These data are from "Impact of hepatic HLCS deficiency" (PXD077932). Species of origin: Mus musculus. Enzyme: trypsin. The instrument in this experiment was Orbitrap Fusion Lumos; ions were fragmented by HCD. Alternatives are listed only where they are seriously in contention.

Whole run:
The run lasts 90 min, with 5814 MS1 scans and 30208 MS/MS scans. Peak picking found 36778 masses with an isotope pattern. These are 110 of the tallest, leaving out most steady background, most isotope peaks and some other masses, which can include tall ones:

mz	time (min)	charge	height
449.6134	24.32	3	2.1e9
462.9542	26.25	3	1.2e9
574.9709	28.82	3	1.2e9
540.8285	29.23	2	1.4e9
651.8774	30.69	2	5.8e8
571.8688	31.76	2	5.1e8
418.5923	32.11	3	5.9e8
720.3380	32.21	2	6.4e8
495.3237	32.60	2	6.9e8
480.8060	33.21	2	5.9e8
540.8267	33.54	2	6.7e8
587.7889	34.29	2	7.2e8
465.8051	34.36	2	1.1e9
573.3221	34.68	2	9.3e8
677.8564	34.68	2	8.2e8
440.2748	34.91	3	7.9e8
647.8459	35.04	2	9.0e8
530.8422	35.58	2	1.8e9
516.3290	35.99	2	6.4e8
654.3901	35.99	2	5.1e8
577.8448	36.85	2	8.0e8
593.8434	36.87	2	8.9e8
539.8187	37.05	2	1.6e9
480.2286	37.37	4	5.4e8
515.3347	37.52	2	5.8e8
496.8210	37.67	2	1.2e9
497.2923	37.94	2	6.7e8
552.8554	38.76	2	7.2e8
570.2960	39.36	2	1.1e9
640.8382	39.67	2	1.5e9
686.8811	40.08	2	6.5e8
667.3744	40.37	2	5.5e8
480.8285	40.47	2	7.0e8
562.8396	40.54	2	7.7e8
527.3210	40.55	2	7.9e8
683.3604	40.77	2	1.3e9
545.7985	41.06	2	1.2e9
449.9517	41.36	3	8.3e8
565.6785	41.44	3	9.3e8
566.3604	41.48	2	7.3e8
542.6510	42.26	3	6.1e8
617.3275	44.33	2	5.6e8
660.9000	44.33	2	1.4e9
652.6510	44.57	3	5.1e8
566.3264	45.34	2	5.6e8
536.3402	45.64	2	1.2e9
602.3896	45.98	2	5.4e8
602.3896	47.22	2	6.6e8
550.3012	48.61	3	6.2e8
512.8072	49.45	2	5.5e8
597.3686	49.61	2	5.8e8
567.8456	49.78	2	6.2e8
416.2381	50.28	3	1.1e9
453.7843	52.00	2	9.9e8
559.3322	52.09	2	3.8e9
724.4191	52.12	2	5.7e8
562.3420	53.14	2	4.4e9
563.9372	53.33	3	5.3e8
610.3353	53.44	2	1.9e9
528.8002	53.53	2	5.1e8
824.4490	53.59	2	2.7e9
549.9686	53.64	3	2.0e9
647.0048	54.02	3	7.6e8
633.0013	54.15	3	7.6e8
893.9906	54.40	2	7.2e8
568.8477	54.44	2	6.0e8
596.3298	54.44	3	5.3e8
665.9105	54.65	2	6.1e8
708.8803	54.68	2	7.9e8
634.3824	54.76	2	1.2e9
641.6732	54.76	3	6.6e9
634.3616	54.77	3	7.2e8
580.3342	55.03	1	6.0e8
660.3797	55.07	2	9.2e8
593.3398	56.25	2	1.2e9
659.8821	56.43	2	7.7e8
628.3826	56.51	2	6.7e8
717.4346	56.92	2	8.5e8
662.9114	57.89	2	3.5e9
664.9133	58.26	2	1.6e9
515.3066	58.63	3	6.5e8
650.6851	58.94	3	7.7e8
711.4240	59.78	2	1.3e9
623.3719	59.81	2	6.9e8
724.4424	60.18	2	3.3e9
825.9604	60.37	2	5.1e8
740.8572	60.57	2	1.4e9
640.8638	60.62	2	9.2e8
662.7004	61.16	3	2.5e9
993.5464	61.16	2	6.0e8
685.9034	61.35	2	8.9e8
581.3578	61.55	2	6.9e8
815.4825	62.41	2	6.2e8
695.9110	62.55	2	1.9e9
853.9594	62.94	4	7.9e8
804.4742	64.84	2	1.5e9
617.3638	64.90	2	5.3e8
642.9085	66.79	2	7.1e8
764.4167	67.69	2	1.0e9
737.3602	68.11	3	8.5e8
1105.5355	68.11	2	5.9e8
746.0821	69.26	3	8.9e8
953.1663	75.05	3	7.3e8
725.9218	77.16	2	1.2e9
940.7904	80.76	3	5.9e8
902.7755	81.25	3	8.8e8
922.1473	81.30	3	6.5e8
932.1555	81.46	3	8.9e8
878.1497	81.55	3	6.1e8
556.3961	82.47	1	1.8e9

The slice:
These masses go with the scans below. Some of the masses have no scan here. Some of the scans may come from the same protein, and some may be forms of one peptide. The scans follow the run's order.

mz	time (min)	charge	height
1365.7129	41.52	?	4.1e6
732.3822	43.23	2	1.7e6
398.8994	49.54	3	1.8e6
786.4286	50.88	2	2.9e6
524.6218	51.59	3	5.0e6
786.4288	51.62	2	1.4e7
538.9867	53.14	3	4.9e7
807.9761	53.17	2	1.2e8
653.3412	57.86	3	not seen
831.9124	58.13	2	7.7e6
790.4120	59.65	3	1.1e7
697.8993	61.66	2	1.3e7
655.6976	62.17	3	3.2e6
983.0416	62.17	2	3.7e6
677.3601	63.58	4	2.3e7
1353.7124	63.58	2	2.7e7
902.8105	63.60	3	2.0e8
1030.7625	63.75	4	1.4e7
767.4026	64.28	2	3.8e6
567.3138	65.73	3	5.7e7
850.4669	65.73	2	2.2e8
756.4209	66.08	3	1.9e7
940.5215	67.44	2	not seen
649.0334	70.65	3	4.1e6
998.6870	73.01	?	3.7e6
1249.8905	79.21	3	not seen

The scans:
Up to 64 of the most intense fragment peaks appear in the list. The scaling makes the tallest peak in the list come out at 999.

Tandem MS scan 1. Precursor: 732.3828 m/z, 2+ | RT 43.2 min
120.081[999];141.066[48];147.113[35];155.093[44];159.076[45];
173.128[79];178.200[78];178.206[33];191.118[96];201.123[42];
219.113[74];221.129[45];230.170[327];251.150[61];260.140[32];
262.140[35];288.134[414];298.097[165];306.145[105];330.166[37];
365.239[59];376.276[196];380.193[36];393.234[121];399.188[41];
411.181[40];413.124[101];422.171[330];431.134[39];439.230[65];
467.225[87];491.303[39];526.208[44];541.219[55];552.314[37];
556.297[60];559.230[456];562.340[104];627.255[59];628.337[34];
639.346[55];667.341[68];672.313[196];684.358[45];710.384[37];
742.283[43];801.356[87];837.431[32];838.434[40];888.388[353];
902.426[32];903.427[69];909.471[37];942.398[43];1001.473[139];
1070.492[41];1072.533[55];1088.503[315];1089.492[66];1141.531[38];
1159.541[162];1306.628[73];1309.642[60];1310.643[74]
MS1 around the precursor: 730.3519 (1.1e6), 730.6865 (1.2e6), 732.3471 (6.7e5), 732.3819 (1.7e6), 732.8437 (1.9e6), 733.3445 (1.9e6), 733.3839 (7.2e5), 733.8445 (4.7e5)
Candidate sequences:
* (tmt)-YYAGW(diox)ADK(tmt), probability 75%
From: Aldehyde dehydrogenase, mitochondrial (Aldh2, P47738) (or a close relative), if the peptide is right
Annotation:
* 230.170 = cleaved tag
* 365.239 = a1
* 376.276 = y1
* 393.234 = b1
* 491.303 = y2
* 556.297 = b2
* 562.340 = y3
* 684.358 = b4
* 837.431 = y5
* 902.426 = b5

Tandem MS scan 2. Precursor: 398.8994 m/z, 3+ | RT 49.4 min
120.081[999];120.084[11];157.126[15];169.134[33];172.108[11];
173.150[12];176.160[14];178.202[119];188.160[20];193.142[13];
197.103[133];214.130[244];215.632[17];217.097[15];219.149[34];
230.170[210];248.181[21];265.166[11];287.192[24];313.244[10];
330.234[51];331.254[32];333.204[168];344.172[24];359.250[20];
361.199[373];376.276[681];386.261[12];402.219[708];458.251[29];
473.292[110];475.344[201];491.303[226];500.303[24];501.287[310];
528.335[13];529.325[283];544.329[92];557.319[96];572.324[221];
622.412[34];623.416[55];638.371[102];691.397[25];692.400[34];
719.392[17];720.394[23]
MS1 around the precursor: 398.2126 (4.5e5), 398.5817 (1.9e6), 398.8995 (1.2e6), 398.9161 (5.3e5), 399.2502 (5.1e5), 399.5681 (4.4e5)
Candidate sequences:
* GRFPVFDK(tmt), probability 99%
From: Cytochrome P450 2C37 (Cyp2c37, P56654)
Annotation:
* 120.081 = Imm-F
* 197.103 = b2-NH3
* 214.130 = b2
* 230.170 = cleaved tag
* 333.204 = a3
* 344.172 = b3-NH3
* 359.250 = y1-NH3
* 361.199 = b3
* 376.276 = y1
* 458.251 = b4
* 473.292 = y2-H2O
* 491.303 = y2
* 529.325 = a5
* 557.319 = b5
* 638.371 = y3

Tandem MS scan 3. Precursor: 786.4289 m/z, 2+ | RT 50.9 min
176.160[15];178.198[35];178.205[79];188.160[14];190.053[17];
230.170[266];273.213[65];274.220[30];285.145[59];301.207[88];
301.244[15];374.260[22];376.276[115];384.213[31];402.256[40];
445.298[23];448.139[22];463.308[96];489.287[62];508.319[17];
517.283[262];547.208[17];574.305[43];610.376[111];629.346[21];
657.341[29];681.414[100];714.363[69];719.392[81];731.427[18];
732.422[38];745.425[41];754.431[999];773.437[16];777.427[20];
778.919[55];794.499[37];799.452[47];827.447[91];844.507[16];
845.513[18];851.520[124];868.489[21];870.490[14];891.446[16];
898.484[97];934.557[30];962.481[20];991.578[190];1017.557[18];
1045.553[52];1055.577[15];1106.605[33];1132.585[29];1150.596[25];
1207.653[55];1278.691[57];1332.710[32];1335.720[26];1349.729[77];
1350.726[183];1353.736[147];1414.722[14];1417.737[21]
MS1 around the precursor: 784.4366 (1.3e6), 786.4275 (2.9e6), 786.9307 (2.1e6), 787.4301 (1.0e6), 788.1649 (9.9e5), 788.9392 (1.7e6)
Candidate sequences:
* (tmt)-ATN(deam)GM(ox)GLAFSK(tmt), probability 99%
From: Cytochrome P450 2C37 (Cyp2c37, P56654)
Annotation:
* 230.170 = cleaved tag
* 273.213 = a1
* 301.207 = b1
* 374.260 = a2
* 376.276 = y1
* 402.256 = b2
* 445.298 = y2-H2O
* 463.308 = y2
* 489.287 = a3
* 517.283 = b3
* 574.305 = b4
* 610.376 = y3
* 657.341 = b5-CH4SO
* 681.414 = y4
* 714.363 = b6-CH4SO
* 754.431 = precursor-CH4SO²⁺
* 777.427 = precursor-H2O²⁺
* 794.499 = y5
* 827.447 = b7-CH4SO
* 851.520 = y6
* 891.446 = b7
* 898.484 = b8-CH4SO
* 934.557 = y7-CH4SO
* 962.481 = b8
* 991.578 = y8-CH4SO
* 1045.553 = b9-CH4SO
* 1055.577 = y8
* 1106.605 = y9-CH4SO
* 1132.585 = b10-CH4SO
* 1207.653 = y10-CH4SO

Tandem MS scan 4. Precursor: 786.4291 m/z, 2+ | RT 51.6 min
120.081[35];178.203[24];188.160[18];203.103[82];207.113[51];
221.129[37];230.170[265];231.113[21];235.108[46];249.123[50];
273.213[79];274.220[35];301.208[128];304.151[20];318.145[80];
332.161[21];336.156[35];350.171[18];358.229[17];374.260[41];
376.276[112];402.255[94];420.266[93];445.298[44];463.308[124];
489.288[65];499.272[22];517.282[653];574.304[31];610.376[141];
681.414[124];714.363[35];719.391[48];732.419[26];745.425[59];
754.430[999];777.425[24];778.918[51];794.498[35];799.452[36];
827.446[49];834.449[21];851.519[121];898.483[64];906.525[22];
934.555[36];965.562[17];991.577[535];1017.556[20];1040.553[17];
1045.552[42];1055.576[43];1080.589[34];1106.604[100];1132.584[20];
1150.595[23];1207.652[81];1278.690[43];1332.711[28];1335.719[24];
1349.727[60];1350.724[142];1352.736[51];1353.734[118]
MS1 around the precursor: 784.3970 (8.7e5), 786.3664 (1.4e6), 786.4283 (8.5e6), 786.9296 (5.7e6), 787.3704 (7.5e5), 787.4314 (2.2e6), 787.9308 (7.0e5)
Same precursor as scan 3. Recurring here: scan 3's b4, y1, y2, y3, y4, y5, y6 and y8.
Candidate sequences:
* (tmt)-ATN(deam)GM(ox)GLAFSK(tmt), probability 99%
From: Cytochrome P450 2C37 (Cyp2c37, P56654)
Annotation:
* 120.081 = Imm-F
* 230.170 = cleaved tag
* 273.213 = a1
* 301.208 = b1
* 374.260 = a2
* 376.276 = y1
* 402.255 = b2
* 445.298 = y2-H2O
* 463.308 = y2
* 489.288 = a3
* 499.272 = b3-H2O
* 517.282 = b3
* 574.304 = b4
* 610.376 = y3
* 681.414 = y4
* 714.363 = b6-CH4SO
* 754.430 = precursor-CH4SO²⁺
* 777.425 = precursor-H2O²⁺
* 794.498 = y5
* 827.446 = b7-CH4SO
* 851.519 = y6
* 898.483 = b8-CH4SO
* 934.555 = y7-CH4SO
* 991.577 = y8-CH4SO
* 1045.552 = b9-CH4SO
* 1055.576 = y8
* 1106.604 = y9-CH4SO
* 1132.584 = b10-CH4SO
* 1207.652 = y10-CH4SO

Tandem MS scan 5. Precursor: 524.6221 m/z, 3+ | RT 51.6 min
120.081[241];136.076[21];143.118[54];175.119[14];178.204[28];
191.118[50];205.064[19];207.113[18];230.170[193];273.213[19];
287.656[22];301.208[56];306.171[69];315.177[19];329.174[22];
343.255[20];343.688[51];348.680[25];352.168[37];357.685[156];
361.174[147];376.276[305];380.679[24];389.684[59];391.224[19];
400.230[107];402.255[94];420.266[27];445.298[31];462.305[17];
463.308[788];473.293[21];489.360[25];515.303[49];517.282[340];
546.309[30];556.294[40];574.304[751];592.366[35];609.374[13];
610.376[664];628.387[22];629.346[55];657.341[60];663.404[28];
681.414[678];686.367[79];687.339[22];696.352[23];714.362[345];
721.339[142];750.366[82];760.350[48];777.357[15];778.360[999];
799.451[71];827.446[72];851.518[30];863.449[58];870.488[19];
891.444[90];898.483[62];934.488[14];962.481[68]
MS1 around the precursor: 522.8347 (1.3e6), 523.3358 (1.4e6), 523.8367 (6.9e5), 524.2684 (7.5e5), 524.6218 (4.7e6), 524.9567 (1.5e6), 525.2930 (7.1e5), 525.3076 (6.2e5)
The same neutral mass as scan 4, at another charge and at about the same time. Shared peaks include that scan's b2, b3, b4, y1, y2, y3, y4 and y6.
Candidate sequences:
* (tmt)-ATN(deam)GM(ox)GLAFSK(tmt), probability 99%
From: Cytochrome P450 2C37 (Cyp2c37, P56654)
Annotation:
* 120.081 = Imm-F
* 205.064 = internal GM(ox)
* 230.170 = cleaved tag
* 273.213 = a1
* 301.208 = b1
* 376.276 = y1
* 402.255 = b2
* 445.298 = y2-H2O
* 463.308 = y2
* 517.282 = b3
* 546.309 = a4
* 556.294 = b4-H2O
* 574.304 = b4
* 592.366 = y3-H2O
* 610.376 = y3
* 657.341 = b5-CH4SO
* 663.404 = y4-H2O
* 681.414 = y4
* 714.362 = b6-CH4SO
* 721.339 = b5
* 750.366 = a6
* 760.350 = b6-H2O
* 778.360 = b6
* 827.446 = b7-CH4SO
* 851.518 = y6
* 863.449 = a7
* 891.444 = b7
* 898.483 = b8-CH4SO
* 934.488 = a8
* 962.481 = b8

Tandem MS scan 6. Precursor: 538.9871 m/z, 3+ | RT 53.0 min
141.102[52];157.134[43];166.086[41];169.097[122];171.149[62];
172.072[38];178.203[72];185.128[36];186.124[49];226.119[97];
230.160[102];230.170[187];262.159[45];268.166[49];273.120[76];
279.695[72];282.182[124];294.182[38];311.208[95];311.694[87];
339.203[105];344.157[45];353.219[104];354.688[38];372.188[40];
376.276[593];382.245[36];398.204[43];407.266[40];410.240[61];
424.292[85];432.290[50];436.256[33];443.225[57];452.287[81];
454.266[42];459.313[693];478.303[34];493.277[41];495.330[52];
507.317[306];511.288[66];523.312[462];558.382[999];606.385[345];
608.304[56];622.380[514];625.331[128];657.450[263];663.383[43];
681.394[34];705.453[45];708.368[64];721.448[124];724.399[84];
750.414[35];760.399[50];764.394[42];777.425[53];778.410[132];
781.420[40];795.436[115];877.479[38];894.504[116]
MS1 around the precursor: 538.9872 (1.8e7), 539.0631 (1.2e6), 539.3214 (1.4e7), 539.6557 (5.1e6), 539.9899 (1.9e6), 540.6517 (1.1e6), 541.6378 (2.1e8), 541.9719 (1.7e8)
Candidate sequences:
* LGPALATGNVVVM(ox)K(tmt), probability 99%
From: Aldehyde dehydrogenase, mitochondrial (Aldh2, P47738)
Annotation:
* 226.119 = internal GPA
* 230.160 = y2-CH4SO²⁺
* 230.170 = cleaved tag
* 262.159 = y2²⁺
* 268.166 = b3
* 273.120 = internal TGN
* 279.695 = y3-CH4SO²⁺
* 282.182 = internal PAL
* 311.208 = a4
* 311.694 = y3²⁺
* 339.203 = b4
* 344.157 = internal ATGN
* 353.219 = internal PALA
* 372.188 = internal TGNV
* 376.276 = y1
* 424.292 = a5
* 452.287 = b5
* 454.266 = internal PALAT
* 459.313 = y2-CH4SO
* 511.288 = internal PALATG
* 523.312 = y2
* 558.382 = y3-CH4SO
* 622.380 = y3
* 657.450 = y4-CH4SO
* 663.383 = b8-H2O
* 681.394 = b8
* 721.448 = y4
* 777.425 = b9-H2O
* 778.410 = b9-NH3
* 795.436 = b9
* 877.479 = b10-NH3
* 894.504 = b10

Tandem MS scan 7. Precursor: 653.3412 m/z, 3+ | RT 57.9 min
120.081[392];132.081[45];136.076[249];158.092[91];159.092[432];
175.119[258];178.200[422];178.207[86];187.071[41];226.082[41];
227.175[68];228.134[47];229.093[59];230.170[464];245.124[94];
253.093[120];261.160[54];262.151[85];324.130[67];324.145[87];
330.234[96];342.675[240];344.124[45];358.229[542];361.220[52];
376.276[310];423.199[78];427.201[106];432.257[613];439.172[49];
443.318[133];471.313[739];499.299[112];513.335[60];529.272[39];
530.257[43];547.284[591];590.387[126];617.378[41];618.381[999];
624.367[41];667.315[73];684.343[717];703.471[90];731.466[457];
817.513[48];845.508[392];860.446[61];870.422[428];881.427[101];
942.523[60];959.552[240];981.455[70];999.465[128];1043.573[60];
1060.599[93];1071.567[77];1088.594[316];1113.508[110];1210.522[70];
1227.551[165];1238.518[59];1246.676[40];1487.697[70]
Candidate sequences:
* (tmt)-QIFINNEWHDAVSR, probability 99%
From: Aldehyde dehydrogenase, mitochondrial (Aldh2, P47738)
Annotation:
* 120.081 = Imm-F
* 158.092 = y1-NH3
* 159.092 = Imm-W
* 175.119 = y1
* 187.071 = internal DA
* 228.134 = internal IN
* 229.093 = internal NN
* 230.170 = cleaved tag
* 245.124 = y2-NH3
* 253.093 = internal HD
* 261.160 = internal IF
* 262.151 = y2
* 324.130 = internal HDA
* 324.145 = internal WH
* 330.234 = a1
* 342.675 = y6²⁺
* 358.229 = b1
* 361.220 = y3
* 423.199 = internal HDAV
* 427.201 = y7-NH3²⁺
* 432.257 = y4
* 439.172 = internal WHD
* 443.318 = a2
* 471.313 = b2
* 529.272 = y5-H2O
* 530.257 = y5-NH3
* 547.284 = y5
* 590.387 = a3
* 618.381 = b3
* 667.315 = y6-NH3
* 684.343 = y6
* 703.471 = a4
* 731.466 = b4
* 817.513 = a5
* 845.508 = b5
* 870.422 = y7
* 942.523 = b6-NH3
* 959.552 = b6
* 981.455 = y8-H2O
* 999.465 = y8
* 1060.599 = a7
* 1071.567 = b7-NH3
* 1088.594 = b7
* 1113.508 = y9
* 1210.522 = y10-NH3
* 1227.551 = y10
* 1487.697 = y12

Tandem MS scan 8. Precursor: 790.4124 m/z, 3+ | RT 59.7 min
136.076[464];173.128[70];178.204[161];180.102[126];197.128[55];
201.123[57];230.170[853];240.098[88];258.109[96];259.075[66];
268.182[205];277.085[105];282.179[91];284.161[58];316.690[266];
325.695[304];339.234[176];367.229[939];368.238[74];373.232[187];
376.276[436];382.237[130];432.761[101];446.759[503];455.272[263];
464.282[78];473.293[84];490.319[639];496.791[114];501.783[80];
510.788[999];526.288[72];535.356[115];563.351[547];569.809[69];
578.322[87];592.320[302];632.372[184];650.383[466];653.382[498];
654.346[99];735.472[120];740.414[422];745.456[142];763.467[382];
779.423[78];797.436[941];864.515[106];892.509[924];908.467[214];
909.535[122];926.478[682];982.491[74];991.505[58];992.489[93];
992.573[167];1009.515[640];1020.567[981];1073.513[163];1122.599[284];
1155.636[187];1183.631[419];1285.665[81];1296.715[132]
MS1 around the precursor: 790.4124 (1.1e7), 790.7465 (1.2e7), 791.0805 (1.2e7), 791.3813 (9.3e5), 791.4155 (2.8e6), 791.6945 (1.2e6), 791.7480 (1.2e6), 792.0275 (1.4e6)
Candidate sequences:
* (tmt)-HPVSLEQYLM(ox)EGSYNK(tmt), probability 99%
From: 26S proteasome non-ATPase regulatory subunit 8 (Psmd8, Q9CX56)
Annotation:
* 136.076 = Imm-Y
* 173.128 = internal SL-CO
* 197.128 = internal PV
* 201.123 = internal SL
* 230.170 = cleaved tag
* 240.098 = internal EQ-H2O
* 258.109 = internal EQ
* 259.075 = internal M(ox)E-H2O
* 277.085 = internal M(ox)E
* 282.179 = b3²⁺
* 284.161 = internal PVS
* 316.690 = b4-H2O²⁺
* 325.695 = b4²⁺
* 339.234 = a1
* 367.229 = b1
* 373.232 = b5-H2O²⁺
* 376.276 = y1
* 382.237 = b5²⁺
* 446.759 = b6²⁺
* 464.282 = b2
* 473.293 = y2-NH3
* 490.319 = y2
* 501.783 = b7-H2O²⁺
* 510.788 = b7²⁺
* 526.288 = internal PVSLE
* 535.356 = a3
* 563.351 = b3
* 592.320 = b8²⁺
* 632.372 = b4-H2O
* 650.383 = b4
* 653.382 = y3
* 654.346 = internal PVSLEQ
* 735.472 = a5
* 740.414 = y4
* 745.456 = b5-H2O
* 763.467 = b5
* 779.423 = y5-H2O
* 797.436 = y5
* 864.515 = a6
* 892.509 = b6
* 908.467 = y6-H2O
* 926.478 = y6
* 992.573 = a7
* 1009.515 = y7-CH4SO
* 1020.567 = b7
* 1073.513 = y7
* 1122.599 = y8-CH4SO
* 1155.636 = a8
* 1183.631 = b8
* 1285.665 = y9-CH4SO
* 1296.715 = b9

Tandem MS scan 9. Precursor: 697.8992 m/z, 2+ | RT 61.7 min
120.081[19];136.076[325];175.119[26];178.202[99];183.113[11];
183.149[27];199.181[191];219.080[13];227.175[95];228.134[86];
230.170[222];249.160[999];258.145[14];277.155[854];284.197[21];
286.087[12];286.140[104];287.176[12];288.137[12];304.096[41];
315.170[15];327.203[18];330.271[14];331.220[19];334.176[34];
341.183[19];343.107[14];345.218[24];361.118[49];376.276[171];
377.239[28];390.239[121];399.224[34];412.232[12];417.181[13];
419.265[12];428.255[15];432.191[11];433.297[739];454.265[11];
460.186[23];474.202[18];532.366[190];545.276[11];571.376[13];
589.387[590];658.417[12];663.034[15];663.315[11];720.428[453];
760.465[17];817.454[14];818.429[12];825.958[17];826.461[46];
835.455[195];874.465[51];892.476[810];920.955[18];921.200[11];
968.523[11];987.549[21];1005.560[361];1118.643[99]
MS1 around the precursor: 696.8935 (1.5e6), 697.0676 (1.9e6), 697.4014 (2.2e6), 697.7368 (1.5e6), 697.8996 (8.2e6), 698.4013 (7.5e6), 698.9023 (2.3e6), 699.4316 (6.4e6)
Candidate sequences:
* YIIIGDMGVGK(tmt), probability 99%
From: Ras-related protein Rab-14 (Rab14, Q91V41)
Annotation:
* 136.076 = Imm-Y
* 199.181 = internal II-CO
* 227.175 = internal II
* 230.170 = cleaved tag
* 249.160 = a2
* 277.155 = b2
* 284.197 = internal IIG
* 286.140 = internal IGD
* 288.137 = internal MGV
* 304.096 = internal GDM
* 361.118 = internal GDMG
* 376.276 = y1
* 390.239 = b3
* 399.224 = internal IIGD
* 417.181 = internal IGDM
* 433.297 = y2
* 532.366 = y3
* 571.376 = y4-H2O
* 589.387 = y4
* 720.428 = y5
* 818.429 = y6-NH3
* 835.455 = y6
* 874.465 = y7-H2O
* 892.476 = y7
* 987.549 = y8-H2O
* 1005.560 = y8
* 1118.643 = y9

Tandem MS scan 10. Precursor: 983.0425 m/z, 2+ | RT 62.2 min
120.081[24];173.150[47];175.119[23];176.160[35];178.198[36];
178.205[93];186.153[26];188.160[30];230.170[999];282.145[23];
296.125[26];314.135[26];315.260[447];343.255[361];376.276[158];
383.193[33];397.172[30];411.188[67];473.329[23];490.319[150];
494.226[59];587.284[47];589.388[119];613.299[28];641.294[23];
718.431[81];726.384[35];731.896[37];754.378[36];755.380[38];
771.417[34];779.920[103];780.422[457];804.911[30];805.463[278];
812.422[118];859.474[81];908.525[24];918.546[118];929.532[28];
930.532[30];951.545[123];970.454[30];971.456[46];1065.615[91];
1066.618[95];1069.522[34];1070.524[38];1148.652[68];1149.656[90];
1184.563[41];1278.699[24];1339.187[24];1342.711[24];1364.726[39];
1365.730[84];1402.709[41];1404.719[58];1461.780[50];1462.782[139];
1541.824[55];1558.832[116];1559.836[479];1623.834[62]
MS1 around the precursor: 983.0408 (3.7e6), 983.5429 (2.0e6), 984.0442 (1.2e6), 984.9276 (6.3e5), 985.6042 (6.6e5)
Candidate sequences:
* (tmt)-IPPSEM(ox)FLSEVNK(tmt), probability 99%
From: Cysteine--tRNA ligase, cytoplasmic (Cars1, Q9ER72)
Annotation:
* 120.081 = Imm-F
* 230.170 = cleaved tag
* 282.145 = internal PPS
* 296.125 = internal PSE-H2O
* 314.135 = internal PSE
* 315.260 = a1
* 343.255 = b1
* 376.276 = y1
* 411.188 = internal PPSE
* 490.319 = y2
* 589.388 = y3
* 718.431 = y4
* 805.463 = y5
* 918.546 = y6
* 1065.615 = y7
* 1066.618 = y7 M+1
* 1148.652 = y8-CH4SO
* 1149.656 = y8-CH4SO M+1
* 1364.726 = y10-CH4SO
* 1461.780 = y11-CH4SO
* 1558.832 = y12-CH4SO

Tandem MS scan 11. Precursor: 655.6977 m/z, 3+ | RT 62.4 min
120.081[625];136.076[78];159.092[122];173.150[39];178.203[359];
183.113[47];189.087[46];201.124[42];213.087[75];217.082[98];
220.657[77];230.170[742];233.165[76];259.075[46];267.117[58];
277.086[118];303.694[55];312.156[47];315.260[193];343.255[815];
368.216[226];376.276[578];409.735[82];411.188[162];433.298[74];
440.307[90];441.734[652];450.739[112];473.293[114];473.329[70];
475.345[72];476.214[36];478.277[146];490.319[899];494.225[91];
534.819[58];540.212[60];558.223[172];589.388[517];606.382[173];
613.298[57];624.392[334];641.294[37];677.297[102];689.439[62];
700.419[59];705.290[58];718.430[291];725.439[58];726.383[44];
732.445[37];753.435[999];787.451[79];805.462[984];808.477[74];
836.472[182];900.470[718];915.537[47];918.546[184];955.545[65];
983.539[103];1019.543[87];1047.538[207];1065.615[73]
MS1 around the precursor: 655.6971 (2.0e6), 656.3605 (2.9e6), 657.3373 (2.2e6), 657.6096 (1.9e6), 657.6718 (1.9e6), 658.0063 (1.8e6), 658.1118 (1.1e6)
The same neutral mass as scan 10, in a different charge state and at about the same time. The peaks in common include that scan's b1, y1, y2, y3, y4, y5, y6 and y7.
Candidate sequences:
* (tmt)-IPPSEM(ox)FLSEVNK(tmt), probability 99%
From: Cysteine--tRNA ligase, cytoplasmic (Cars1, Q9ER72)
Annotation:
* 120.081 = Imm-F
* 183.113 = internal LS-H2O
* 189.087 = internal SE-CO
* 201.124 = internal LS
* 217.082 = internal SE
* 230.170 = cleaved tag
* 259.075 = internal EM(ox)-H2O
* 277.086 = internal EM(ox)
* 315.260 = a1
* 343.255 = b1
* 376.276 = y1
* 411.188 = internal PPSE
* 440.307 = b2
* 473.293 = y2-NH3
* 490.319 = y2
* 558.223 = internal PPSEM(ox)
* 589.388 = y3
* 606.382 = b4-H2O
* 624.392 = b4
* 700.419 = y4-H2O
* 705.290 = internal PPSEM(ox)F
* 718.430 = y4
* 725.439 = a5
* 753.435 = b5
* 787.451 = y5-H2O
* 805.462 = y5
* 836.472 = b6-CH4SO
* 900.470 = b6
* 918.546 = y6
* 983.539 = b7-CH4SO
* 1019.543 = a7
* 1047.538 = b7
* 1065.615 = y7

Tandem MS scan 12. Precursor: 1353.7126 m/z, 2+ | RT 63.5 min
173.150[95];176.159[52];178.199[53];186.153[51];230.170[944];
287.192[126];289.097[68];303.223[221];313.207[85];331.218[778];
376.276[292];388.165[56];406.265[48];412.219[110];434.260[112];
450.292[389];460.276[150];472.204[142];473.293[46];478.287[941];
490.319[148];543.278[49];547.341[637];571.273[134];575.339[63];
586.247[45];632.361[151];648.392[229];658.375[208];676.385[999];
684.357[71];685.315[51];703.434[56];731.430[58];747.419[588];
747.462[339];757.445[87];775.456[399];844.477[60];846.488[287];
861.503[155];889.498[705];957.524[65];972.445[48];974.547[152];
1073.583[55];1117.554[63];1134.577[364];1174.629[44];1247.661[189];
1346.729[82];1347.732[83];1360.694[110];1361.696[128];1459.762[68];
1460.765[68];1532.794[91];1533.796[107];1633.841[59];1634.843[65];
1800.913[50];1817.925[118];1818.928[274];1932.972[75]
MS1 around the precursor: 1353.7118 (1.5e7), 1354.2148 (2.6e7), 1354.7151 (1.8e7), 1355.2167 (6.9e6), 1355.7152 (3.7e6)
Candidate sequences:
* (tmt)-TFPTVNPSTGEVIC(cam)QVAEGNK(tmt), probability 99%
From: Aldehyde dehydrogenase, mitochondrial (Aldh2, P47738)
Annotation:
* 230.170 = cleaved tag
* 289.097 = internal C(cam)Q
* 303.223 = a1
* 331.218 = b1
* 376.276 = y1
* 388.165 = internal C(cam)QV
* 412.219 = internal PTVN
* 450.292 = a2
* 460.276 = b2-H2O
* 472.204 = internal PSTGE
* 473.293 = y2-NH3
* 478.287 = b2
* 490.319 = y2
* 547.341 = y3
* 571.273 = internal PSTGEV
* 575.339 = b3
* 648.392 = a4
* 658.375 = b4-H2O
* 676.385 = b4
* 747.419 = y5
* 747.462 = a5
* 757.445 = b5-H2O
* 775.456 = b5
* 846.488 = y6
* 861.503 = a6
* 889.498 = b6
* 957.524 = y7-NH3
* 974.547 = y7
* 1073.583 = b8
* 1117.554 = y8-NH3
* 1134.577 = y8
* 1174.629 = b9
* 1247.661 = y9
* 1346.729 = y10
* 1347.732 = y10 M+1
* 1360.694 = b11
* 1361.696 = b11 M+1
* 1459.762 = b12
* 1460.765 = b12 M+1
* 1532.794 = y12
* 1533.796 = y12 M+1
* 1633.841 = y13
* 1634.843 = y13 M+1
* 1800.913 = y15-NH3
* 1817.925 = y15

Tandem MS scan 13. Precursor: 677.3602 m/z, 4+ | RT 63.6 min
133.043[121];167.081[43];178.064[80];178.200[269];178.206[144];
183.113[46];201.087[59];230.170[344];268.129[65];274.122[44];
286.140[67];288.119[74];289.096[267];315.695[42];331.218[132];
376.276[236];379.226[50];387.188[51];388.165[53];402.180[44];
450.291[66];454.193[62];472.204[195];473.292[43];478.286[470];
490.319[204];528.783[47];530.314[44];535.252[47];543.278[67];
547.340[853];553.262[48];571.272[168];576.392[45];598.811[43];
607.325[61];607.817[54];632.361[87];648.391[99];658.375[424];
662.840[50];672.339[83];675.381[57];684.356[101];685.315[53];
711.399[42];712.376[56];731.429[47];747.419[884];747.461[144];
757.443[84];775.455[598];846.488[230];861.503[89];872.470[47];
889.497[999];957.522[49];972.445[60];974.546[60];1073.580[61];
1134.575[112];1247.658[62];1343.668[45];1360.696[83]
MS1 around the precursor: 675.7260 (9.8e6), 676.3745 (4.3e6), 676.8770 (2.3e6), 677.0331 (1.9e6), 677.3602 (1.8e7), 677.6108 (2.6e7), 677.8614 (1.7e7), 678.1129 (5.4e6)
Same neutral mass as scan 12, at another charge and at about the same time. The peaks in common include scan 12's y1, y2, y3, y5, y6, y7, y8 and y9.
Candidate sequences:
* (tmt)-TFPTVNPSTGEVIC(cam)QVAEGNK(tmt), probability 99%
From: Aldehyde dehydrogenase, mitochondrial (Aldh2, P47738)
Annotation:
* 133.043 = Imm-C(cam)
* 201.087 = internal AE
* 230.170 = cleaved tag
* 268.129 = internal PST-H2O
* 274.122 = internal IC(cam)
* 286.140 = internal PST
* 288.119 = internal TGE
* 289.096 = internal C(cam)Q
* 331.218 = b1
* 376.276 = y1
* 387.188 = internal TGEV
* 388.165 = internal C(cam)QV
* 402.180 = internal IC(cam)Q
* 450.291 = a2
* 472.204 = internal PSTGE
* 473.292 = y2-NH3
* 478.286 = b2
* 490.319 = y2
* 530.314 = y3-NH3
* 547.340 = y3
* 571.272 = internal PSTGEV
* 658.375 = b4-H2O
* 747.419 = y5
* 747.461 = a5
* 757.443 = b5-H2O
* 775.455 = b5
* 846.488 = y6
* 861.503 = a6
* 872.470 = b6-NH3
* 889.497 = b6
* 957.522 = y7-NH3
* 974.546 = y7
* 1073.580 = b8
* 1134.575 = y8
* 1247.658 = y9
* 1343.668 = b11-NH3
* 1360.696 = b11

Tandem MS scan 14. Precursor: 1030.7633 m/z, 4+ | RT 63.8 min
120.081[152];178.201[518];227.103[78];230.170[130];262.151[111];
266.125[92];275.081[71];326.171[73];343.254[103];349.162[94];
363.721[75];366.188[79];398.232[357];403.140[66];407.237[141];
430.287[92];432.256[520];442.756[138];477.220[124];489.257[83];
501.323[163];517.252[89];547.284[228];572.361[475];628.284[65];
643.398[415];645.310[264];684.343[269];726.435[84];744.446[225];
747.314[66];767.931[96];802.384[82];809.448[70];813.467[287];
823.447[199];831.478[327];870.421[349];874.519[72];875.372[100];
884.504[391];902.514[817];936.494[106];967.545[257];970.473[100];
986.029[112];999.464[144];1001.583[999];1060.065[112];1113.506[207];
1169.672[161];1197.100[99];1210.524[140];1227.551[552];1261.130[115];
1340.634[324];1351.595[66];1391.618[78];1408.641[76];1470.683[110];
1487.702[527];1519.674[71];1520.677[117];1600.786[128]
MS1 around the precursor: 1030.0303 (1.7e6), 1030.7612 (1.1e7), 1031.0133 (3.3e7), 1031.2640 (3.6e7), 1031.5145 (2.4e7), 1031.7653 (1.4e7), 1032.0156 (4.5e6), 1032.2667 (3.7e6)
Against scan 7, this peptide measures about 2162.02 Da heavier. The peaks in common include that scan's y4, y5, y6, y7, y8, y9, y10 and y12.
Candidate sequences:
* (tmt)-LSAAATSAVPAPNHQPEVFC(cam)NQIFINNEWHDAVSR, probability 99%
From: Aldehyde dehydrogenase, mitochondrial (Aldh2, P47738)
Annotation:
* 120.081 = Imm-F
* 227.103 = internal PE
* 230.170 = cleaved tag
* 262.151 = y2
* 266.125 = internal HQ
* 275.081 = internal C(cam)N
* 326.171 = internal PEV
* 343.254 = b1
* 349.162 = internal PNH
* 403.140 = internal C(cam)NQ
* 430.287 = b2
* 432.256 = y4
* 477.220 = internal PNHQ
* 501.323 = b3
* 517.252 = internal PAPNH
* 547.284 = y5
* 572.361 = b4
* 643.398 = b5
* 645.310 = internal PAPNHQ
* 684.343 = y6
* 726.435 = b6-H2O
* 744.446 = b6
* 747.314 = internal PEVFC(cam)N
* 813.467 = b7-H2O
* 823.447 = b15²⁺
* 831.478 = b7
* 870.421 = y7
* 874.519 = a8
* 884.504 = b8-H2O
* 902.514 = b8
* 936.494 = b17²⁺
* 986.029 = b18²⁺
* 999.464 = y8
* 1001.583 = b9
* 1113.506 = y9
* 1169.672 = b11
* 1210.524 = y10-NH3
* 1227.551 = y10
* 1340.634 = y11
* 1470.683 = y12-NH3
* 1487.702 = y12
* 1600.786 = y13

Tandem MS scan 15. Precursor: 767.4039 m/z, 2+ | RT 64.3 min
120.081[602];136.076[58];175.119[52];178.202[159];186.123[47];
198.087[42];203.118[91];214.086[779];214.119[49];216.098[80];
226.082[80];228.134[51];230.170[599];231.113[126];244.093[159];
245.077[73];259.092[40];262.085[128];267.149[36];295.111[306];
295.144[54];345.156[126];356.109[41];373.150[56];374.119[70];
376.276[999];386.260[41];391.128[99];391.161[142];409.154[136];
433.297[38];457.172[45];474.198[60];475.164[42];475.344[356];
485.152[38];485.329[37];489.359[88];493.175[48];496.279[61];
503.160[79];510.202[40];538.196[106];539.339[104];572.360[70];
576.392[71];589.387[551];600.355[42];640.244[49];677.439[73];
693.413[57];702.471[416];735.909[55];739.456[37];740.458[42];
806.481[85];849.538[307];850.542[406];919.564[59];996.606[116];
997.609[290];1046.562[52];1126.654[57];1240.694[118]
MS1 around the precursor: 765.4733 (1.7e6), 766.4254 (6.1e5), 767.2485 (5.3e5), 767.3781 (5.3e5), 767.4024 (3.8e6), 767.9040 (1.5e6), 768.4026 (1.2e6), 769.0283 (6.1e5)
Candidate sequences:
* FM(ox)NEFFLNVK(tmt), probability 99%
From: Cysteine--tRNA ligase, cytoplasmic (Cars1, Q9ER72)
Annotation:
* 120.081 = Imm-F
* 186.123 = internal NV-CO
* 214.119 = internal NV
* 216.098 = internal NE-CO
* 226.082 = internal NE-H2O
* 228.134 = internal LN
* 230.170 = cleaved tag
* 231.113 = b2-CH4SO
* 244.093 = internal NE
* 262.085 = internal M(ox)N
* 267.149 = internal FF-CO
* 295.111 = b2
* 295.144 = internal FF
* 345.156 = b3-CH4SO
* 373.150 = internal NEF-H2O
* 376.276 = y1
* 391.128 = internal M(ox)NE
* 391.161 = internal NEF
* 409.154 = b3
* 474.198 = b4-CH4SO
* 475.344 = y2
* 510.202 = a4
* 538.196 = b4
* 572.360 = y3-NH3
* 589.387 = y3
* 702.471 = y4
* 849.538 = y5
* 996.606 = y6

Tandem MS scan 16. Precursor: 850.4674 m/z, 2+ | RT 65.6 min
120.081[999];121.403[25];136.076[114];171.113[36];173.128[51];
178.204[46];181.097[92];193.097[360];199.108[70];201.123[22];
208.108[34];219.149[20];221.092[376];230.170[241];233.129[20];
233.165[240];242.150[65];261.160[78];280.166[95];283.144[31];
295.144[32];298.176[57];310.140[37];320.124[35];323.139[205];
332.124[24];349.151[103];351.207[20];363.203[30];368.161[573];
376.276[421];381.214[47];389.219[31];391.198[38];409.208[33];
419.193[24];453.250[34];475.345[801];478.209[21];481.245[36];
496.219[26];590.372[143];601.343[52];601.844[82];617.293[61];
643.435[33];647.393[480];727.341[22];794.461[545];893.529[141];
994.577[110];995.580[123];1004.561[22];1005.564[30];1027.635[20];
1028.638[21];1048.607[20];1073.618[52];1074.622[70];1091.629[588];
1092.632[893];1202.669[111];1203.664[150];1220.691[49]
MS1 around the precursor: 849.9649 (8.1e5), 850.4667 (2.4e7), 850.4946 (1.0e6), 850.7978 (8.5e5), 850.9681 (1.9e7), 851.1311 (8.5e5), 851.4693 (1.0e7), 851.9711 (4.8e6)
Candidate sequences:
* GYFIQPTVFGDVK(tmt), probability 99%
From: Aldehyde dehydrogenase, mitochondrial (Aldh2, P47738)
Annotation:
* 120.081 = Imm-F
* 136.076 = Imm-Y
* 171.113 = internal PT-CO
* 173.128 = internal TV-CO
* 181.097 = internal PT-H2O
* 193.097 = a2
* 199.108 = internal PT
* 201.123 = internal TV
* 221.092 = b2
* 230.170 = cleaved tag
* 233.165 = internal FI-CO
* 242.150 = internal IQ
* 261.160 = internal FI
* 280.166 = internal PTV-H2O
* 298.176 = internal PTV
* 320.124 = internal FGD
* 368.161 = b3
* 376.276 = y1
* 389.219 = internal FIQ
* 419.193 = internal VFGD
* 453.250 = a4
* 475.345 = y2
* 481.245 = b4
* 590.372 = y3
* 601.343 = y9-H2O²⁺
* 617.293 = internal PTVFGD
* 647.393 = y4
* 794.461 = y5
* 893.529 = y6
* 994.577 = y7
* 995.580 = y7 M+1
* 1073.618 = y8-H2O
* 1074.622 = y8-H2O M+1
* 1091.629 = y8
* 1202.669 = y9-NH3
* 1203.664 = y9-NH3 M+1

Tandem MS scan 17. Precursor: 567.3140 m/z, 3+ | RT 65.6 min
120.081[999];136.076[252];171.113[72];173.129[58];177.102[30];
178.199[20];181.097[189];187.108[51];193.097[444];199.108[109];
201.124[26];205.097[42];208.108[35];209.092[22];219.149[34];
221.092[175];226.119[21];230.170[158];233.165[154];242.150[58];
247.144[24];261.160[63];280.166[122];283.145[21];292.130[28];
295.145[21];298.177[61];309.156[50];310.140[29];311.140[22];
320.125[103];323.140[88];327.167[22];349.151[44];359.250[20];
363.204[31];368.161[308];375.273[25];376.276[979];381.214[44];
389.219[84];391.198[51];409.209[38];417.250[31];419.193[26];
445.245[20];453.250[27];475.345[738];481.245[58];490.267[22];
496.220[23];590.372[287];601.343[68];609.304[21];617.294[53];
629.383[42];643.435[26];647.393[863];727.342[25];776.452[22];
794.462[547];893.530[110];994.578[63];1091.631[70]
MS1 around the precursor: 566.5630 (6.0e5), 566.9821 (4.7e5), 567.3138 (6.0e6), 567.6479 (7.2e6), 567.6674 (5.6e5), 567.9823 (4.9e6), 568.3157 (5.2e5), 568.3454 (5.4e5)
The same neutral mass as scan 16, in a different charge state and at about the same time. The peaks in common include scan 16's y1, y2, y3, y4, y5, y6, y7 and y8.
Candidate sequences:
* GYFIQPTVFGDVK(tmt), probability 99%
From: Aldehyde dehydrogenase, mitochondrial (Aldh2, P47738)
Annotation:
* 120.081 = Imm-F
* 136.076 = Imm-Y
* 171.113 = internal PT-CO
* 173.129 = internal TV-CO
* 177.102 = internal FG-CO
* 181.097 = internal PT-H2O
* 193.097 = a2
* 199.108 = internal PT
* 201.124 = internal TV
* 205.097 = internal FG
* 219.149 = internal VF-CO
* 221.092 = b2
* 226.119 = internal QP
* 230.170 = cleaved tag
* 233.165 = internal FI-CO
* 242.150 = internal IQ
* 247.144 = internal VF
* 261.160 = internal FI
* 280.166 = internal PTV-H2O
* 283.145 = internal YF-CO
* 298.177 = internal PTV
* 309.156 = internal QPT-H2O
* 311.140 = internal YF
* 320.125 = internal FGD
* 327.167 = internal QPT
* 359.250 = y1-NH3
* 368.161 = b3
* 376.276 = y1
* 389.219 = y5-NH3²⁺
* 419.193 = internal VFGD
* 445.245 = internal PTVF
* 453.250 = a4
* 475.345 = y2
* 481.245 = b4
* 590.372 = y3
* 601.343 = y9-H2O²⁺
* 609.304 = b5
* 617.294 = internal PTVFGD
* 629.383 = y4-H2O
* 647.393 = y4
* 776.452 = y5-H2O
* 794.462 = y5
* 893.530 = y6
* 994.578 = y7
* 1091.631 = y8

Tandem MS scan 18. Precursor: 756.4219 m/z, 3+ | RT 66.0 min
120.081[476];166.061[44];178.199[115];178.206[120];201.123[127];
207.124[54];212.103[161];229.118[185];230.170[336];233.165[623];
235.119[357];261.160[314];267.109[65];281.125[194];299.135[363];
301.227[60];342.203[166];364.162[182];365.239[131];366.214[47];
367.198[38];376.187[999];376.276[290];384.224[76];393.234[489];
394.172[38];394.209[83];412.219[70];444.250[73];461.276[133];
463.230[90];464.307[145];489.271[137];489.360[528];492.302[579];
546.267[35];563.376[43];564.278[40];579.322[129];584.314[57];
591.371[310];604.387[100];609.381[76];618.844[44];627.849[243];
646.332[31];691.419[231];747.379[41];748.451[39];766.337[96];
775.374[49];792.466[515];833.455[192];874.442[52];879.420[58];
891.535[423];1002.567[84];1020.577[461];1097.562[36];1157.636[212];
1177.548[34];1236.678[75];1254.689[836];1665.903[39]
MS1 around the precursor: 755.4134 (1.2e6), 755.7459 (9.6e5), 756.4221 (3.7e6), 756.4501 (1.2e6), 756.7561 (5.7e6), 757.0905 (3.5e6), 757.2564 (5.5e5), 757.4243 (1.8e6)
Candidate sequences:
* FIDLIPNSLPHEVTSDIK(tmt), probability 99%
From: Cytochrome P450 2C37 (Cyp2c37, P56654)
Annotation:
* 120.081 = Imm-F
* 201.123 = internal SL
* 207.124 = internal PH-CO
* 212.103 = internal PN
* 229.118 = internal ID
* 230.170 = cleaved tag
* 233.165 = a2
* 235.119 = internal PH
* 261.160 = b2
* 267.109 = internal HE
* 281.125 = internal PNS-H2O
* 299.135 = internal PNS
* 342.203 = internal IDL
* 364.162 = internal PHE
* 376.187 = b3
* 376.276 = y1
* 412.219 = internal IPNS
* 461.276 = a4
* 463.230 = internal PHEV
* 489.271 = b4
* 489.360 = y2
* 564.278 = internal PHEVT
* 579.322 = y8²⁺
* 604.387 = y3
* 618.844 = y9-H2O²⁺
* 627.849 = y9²⁺
* 646.332 = internal PNSLPH
* 691.419 = y4
* 792.466 = y5
* 833.455 = y13²⁺
* 891.535 = y6
* 1002.567 = y7-H2O
* 1020.577 = y7
* 1157.636 = y8
* 1236.678 = y9-H2O
* 1254.689 = y9
* 1665.903 = y13

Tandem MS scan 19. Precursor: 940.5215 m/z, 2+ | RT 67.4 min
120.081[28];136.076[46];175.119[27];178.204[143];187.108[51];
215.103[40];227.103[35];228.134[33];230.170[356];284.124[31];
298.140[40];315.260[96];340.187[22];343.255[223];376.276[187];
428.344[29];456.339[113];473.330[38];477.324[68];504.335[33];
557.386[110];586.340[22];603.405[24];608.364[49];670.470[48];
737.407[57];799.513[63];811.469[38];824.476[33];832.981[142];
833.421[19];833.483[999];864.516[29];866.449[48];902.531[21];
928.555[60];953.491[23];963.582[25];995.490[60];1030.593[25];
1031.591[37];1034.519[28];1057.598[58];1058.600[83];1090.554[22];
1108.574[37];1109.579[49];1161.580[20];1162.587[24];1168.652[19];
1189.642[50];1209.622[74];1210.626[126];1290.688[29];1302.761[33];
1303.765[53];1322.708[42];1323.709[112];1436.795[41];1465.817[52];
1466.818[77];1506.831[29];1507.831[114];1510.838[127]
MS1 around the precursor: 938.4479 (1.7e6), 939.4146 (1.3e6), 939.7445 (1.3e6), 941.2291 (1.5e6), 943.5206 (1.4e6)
Candidate sequences:
* VSEYVPEIVNFVQK(tmt), probability 80%
From: Cysteine--tRNA ligase, cytoplasmic (Cars1, Q9ER72), if the peptide is right
Annotation:
* 120.081 = Imm-F
* 136.076 = Imm-Y
* 187.108 = b2
* 230.170 = cleaved tag
* 298.140 = b3-H2O
* 376.276 = y1
* 504.335 = y2
* 603.405 = y3
* 864.516 = y5
* 963.582 = y6
* 1302.761 = y9

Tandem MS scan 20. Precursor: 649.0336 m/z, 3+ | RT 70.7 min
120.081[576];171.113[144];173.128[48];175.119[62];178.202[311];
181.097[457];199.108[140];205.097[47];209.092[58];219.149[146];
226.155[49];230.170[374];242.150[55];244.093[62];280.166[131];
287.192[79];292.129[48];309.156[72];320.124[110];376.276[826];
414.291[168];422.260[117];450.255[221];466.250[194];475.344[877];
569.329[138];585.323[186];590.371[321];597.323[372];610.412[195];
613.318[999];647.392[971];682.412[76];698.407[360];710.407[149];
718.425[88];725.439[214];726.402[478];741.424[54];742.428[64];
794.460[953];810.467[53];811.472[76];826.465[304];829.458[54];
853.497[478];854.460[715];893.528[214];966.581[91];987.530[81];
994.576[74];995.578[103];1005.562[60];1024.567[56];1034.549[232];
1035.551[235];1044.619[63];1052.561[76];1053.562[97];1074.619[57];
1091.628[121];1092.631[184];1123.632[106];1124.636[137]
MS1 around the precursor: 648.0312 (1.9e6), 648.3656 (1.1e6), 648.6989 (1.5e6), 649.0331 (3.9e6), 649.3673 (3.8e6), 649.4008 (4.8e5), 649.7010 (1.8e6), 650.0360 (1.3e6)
Candidate sequences: no peptide assigned

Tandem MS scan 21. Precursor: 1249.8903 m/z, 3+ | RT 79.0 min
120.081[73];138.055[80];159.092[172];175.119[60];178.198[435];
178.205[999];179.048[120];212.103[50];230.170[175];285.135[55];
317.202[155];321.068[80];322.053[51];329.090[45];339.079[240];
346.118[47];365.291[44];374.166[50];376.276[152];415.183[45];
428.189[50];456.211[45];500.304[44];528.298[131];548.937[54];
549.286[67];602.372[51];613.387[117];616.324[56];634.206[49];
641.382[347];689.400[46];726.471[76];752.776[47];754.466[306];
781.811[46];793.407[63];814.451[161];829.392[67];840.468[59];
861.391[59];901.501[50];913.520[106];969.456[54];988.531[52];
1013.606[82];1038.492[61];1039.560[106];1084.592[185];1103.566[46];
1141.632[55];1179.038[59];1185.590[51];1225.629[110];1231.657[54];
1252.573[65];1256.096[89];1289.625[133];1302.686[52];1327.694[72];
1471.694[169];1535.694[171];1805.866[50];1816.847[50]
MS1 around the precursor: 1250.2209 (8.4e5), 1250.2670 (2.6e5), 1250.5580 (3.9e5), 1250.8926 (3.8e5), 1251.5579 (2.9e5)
Candidate sequences:
* (tmt)-SPNIIM(ox)SDADMDWAVEQAHFALFFNQGQC(cam)C(cam), probability 90%
From: Aldehyde dehydrogenase, mitochondrial (Aldh2, P47738)
Annotation:
* 120.081 = Imm-F
* 159.092 = Imm-W
* 179.048 = y1
* 230.170 = cleaved tag
* 317.202 = b1
* 321.068 = y2-H2O
* 339.079 = y2
* 346.118 = internal GQC(cam)
* 428.189 = internal NQGQ
* 500.304 = a3
* 528.298 = b3
* 613.387 = a4
* 641.382 = b4
* 726.471 = a5
* 754.466 = b5
* 901.501 = b6
* 988.531 = b7
* 1039.560 = b8-CH4SO
* 1103.566 = b8
* 1179.038 = b19²⁺
* 1225.629 = b10-CH4SO
* 1252.573 = b20²⁺
* 1289.625 = b10
* 1471.694 = b12-CH4SO
* 1535.694 = b12

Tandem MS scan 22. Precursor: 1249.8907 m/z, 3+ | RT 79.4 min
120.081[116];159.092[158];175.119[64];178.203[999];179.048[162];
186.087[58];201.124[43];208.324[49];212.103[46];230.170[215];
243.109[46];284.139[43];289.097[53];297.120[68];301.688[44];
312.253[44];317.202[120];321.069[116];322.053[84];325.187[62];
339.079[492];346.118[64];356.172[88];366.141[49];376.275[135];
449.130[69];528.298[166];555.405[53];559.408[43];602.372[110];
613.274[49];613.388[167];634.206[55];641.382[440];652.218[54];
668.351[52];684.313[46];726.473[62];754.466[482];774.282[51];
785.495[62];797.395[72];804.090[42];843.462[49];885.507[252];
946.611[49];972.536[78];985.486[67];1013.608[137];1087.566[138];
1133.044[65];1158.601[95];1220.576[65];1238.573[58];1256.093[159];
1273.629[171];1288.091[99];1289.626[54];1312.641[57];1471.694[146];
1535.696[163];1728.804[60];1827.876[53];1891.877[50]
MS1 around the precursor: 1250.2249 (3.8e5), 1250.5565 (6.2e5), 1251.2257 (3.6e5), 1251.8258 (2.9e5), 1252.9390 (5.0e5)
Same precursor as scan 21 and at about the same time. A modification may sit on another residue here, which would move the fragments between the two sites. The peaks in common include that scan's b1, b3, b4, b5, b12, y1 and y2.
Candidate sequences:
* (tmt)-SPNIIMSDADM(ox)DWAVEQAHFALFFNQGQC(cam)C(cam), probability 99%
From: Aldehyde dehydrogenase, mitochondrial (Aldh2, P47738)
Annotation:
* 120.081 = Imm-F
* 159.092 = Imm-W
* 179.048 = y1
* 186.087 = internal QG
* 212.103 = internal PN
* 230.170 = cleaved tag
* 243.109 = internal NQ
* 289.097 = internal QC(cam)
* 317.202 = b1
* 321.069 = y2-H2O
* 325.187 = internal PNI
* 339.079 = y2
* 346.118 = internal GQC(cam)
* 356.172 = internal AHF
* 449.130 = y3-H2O
* 528.298 = b3
* 613.388 = a4
* 641.382 = b4
* 652.218 = y5
* 726.473 = a5
* 754.466 = b5
* 885.507 = b6
* 972.536 = b7
* 1087.566 = b8
* 1158.601 = b9
* 1273.629 = b10
* 1288.091 = b21²⁺
* 1471.694 = b12-CH4SO
* 1535.696 = b12
* 1728.804 = b14-CH4SO
* 1827.876 = b15-CH4SO
* 1891.877 = b15

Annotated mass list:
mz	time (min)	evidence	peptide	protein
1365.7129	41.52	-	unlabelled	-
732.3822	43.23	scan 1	(tmt)-YYAGW(diox)ADK(tmt) (uncertain)	Aldh2 (or a close relative), if the peptide is right
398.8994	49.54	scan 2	GRFPVFDK(tmt)	Cyp2c37
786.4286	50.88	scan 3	(tmt)-ATN(deam)GM(ox)GLAFSK(tmt)	Cyp2c37
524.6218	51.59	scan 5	(tmt)-ATN(deam)GM(ox)GLAFSK(tmt)	Cyp2c37
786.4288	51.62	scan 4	(tmt)-ATN(deam)GM(ox)GLAFSK(tmt)	Cyp2c37
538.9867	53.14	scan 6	LGPALATGNVVVM(ox)K(tmt)	Aldh2
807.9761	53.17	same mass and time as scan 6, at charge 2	LGPALATGNVVVM(ox)K(tmt)	Aldh2
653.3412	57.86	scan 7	(tmt)-QIFINNEWHDAVSR	Aldh2
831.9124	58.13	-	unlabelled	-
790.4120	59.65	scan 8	(tmt)-HPVSLEQYLM(ox)EGSYNK(tmt)	Psmd8
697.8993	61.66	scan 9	YIIIGDMGVGK(tmt)	Rab14
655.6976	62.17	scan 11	(tmt)-IPPSEM(ox)FLSEVNK(tmt)	Cars1
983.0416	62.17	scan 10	(tmt)-IPPSEM(ox)FLSEVNK(tmt)	Cars1
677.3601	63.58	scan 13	(tmt)-TFPTVNPSTGEVIC(cam)QVAEGNK(tmt)	Aldh2
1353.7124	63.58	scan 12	(tmt)-TFPTVNPSTGEVIC(cam)QVAEGNK(tmt)	Aldh2
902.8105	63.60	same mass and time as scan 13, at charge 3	(tmt)-TFPTVNPSTGEVIC(cam)QVAEGNK(tmt)	Aldh2
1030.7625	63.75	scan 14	(tmt)-LSAAATSAVPAPNHQPEVFC(cam)NQIFINNEWHDAVSR	Aldh2
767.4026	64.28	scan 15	FM(ox)NEFFLNVK(tmt)	Cars1
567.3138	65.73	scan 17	GYFIQPTVFGDVK(tmt)	Aldh2
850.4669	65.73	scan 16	GYFIQPTVFGDVK(tmt)	Aldh2
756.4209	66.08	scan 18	FIDLIPNSLPHEVTSDIK(tmt)	Cyp2c37
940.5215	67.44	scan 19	VSEYVPEIVNFVQK(tmt) (uncertain)	Cars1, if the peptide is right
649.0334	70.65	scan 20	unlabelled	-
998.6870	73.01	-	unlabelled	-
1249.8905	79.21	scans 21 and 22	(tmt)-SPNIIMSDADM(ox)DWAVEQAHFALFFNQGQC(cam)C(cam)	Aldh2

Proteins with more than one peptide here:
- Scans 2, 3, 4, 5 and 18: 3 peptides of Cytochrome P450 2C37 (Cyp2c37, P56654). These scans cover residues 98-116 and 358-375 of its 490 residues.
- Scans 6, 7, 12, 13, 14, 16, 17, 21 and 22: 6 peptides of Aldehyde dehydrogenase, mitochondrial (Aldh2, P47738). These scans cover residues 19-53, 55-75, 198-211, 292-321 and 397-409 of its 519 residues. Scan 1 may belong here too.
- Scans 10, 11 and 15: 2 peptides of Cysteine--tRNA ligase, cytoplasmic (Cars1, Q9ER72). These scans cover residues 541-550 and 768-780 of its 831 residues. Scan 19 may belong here too.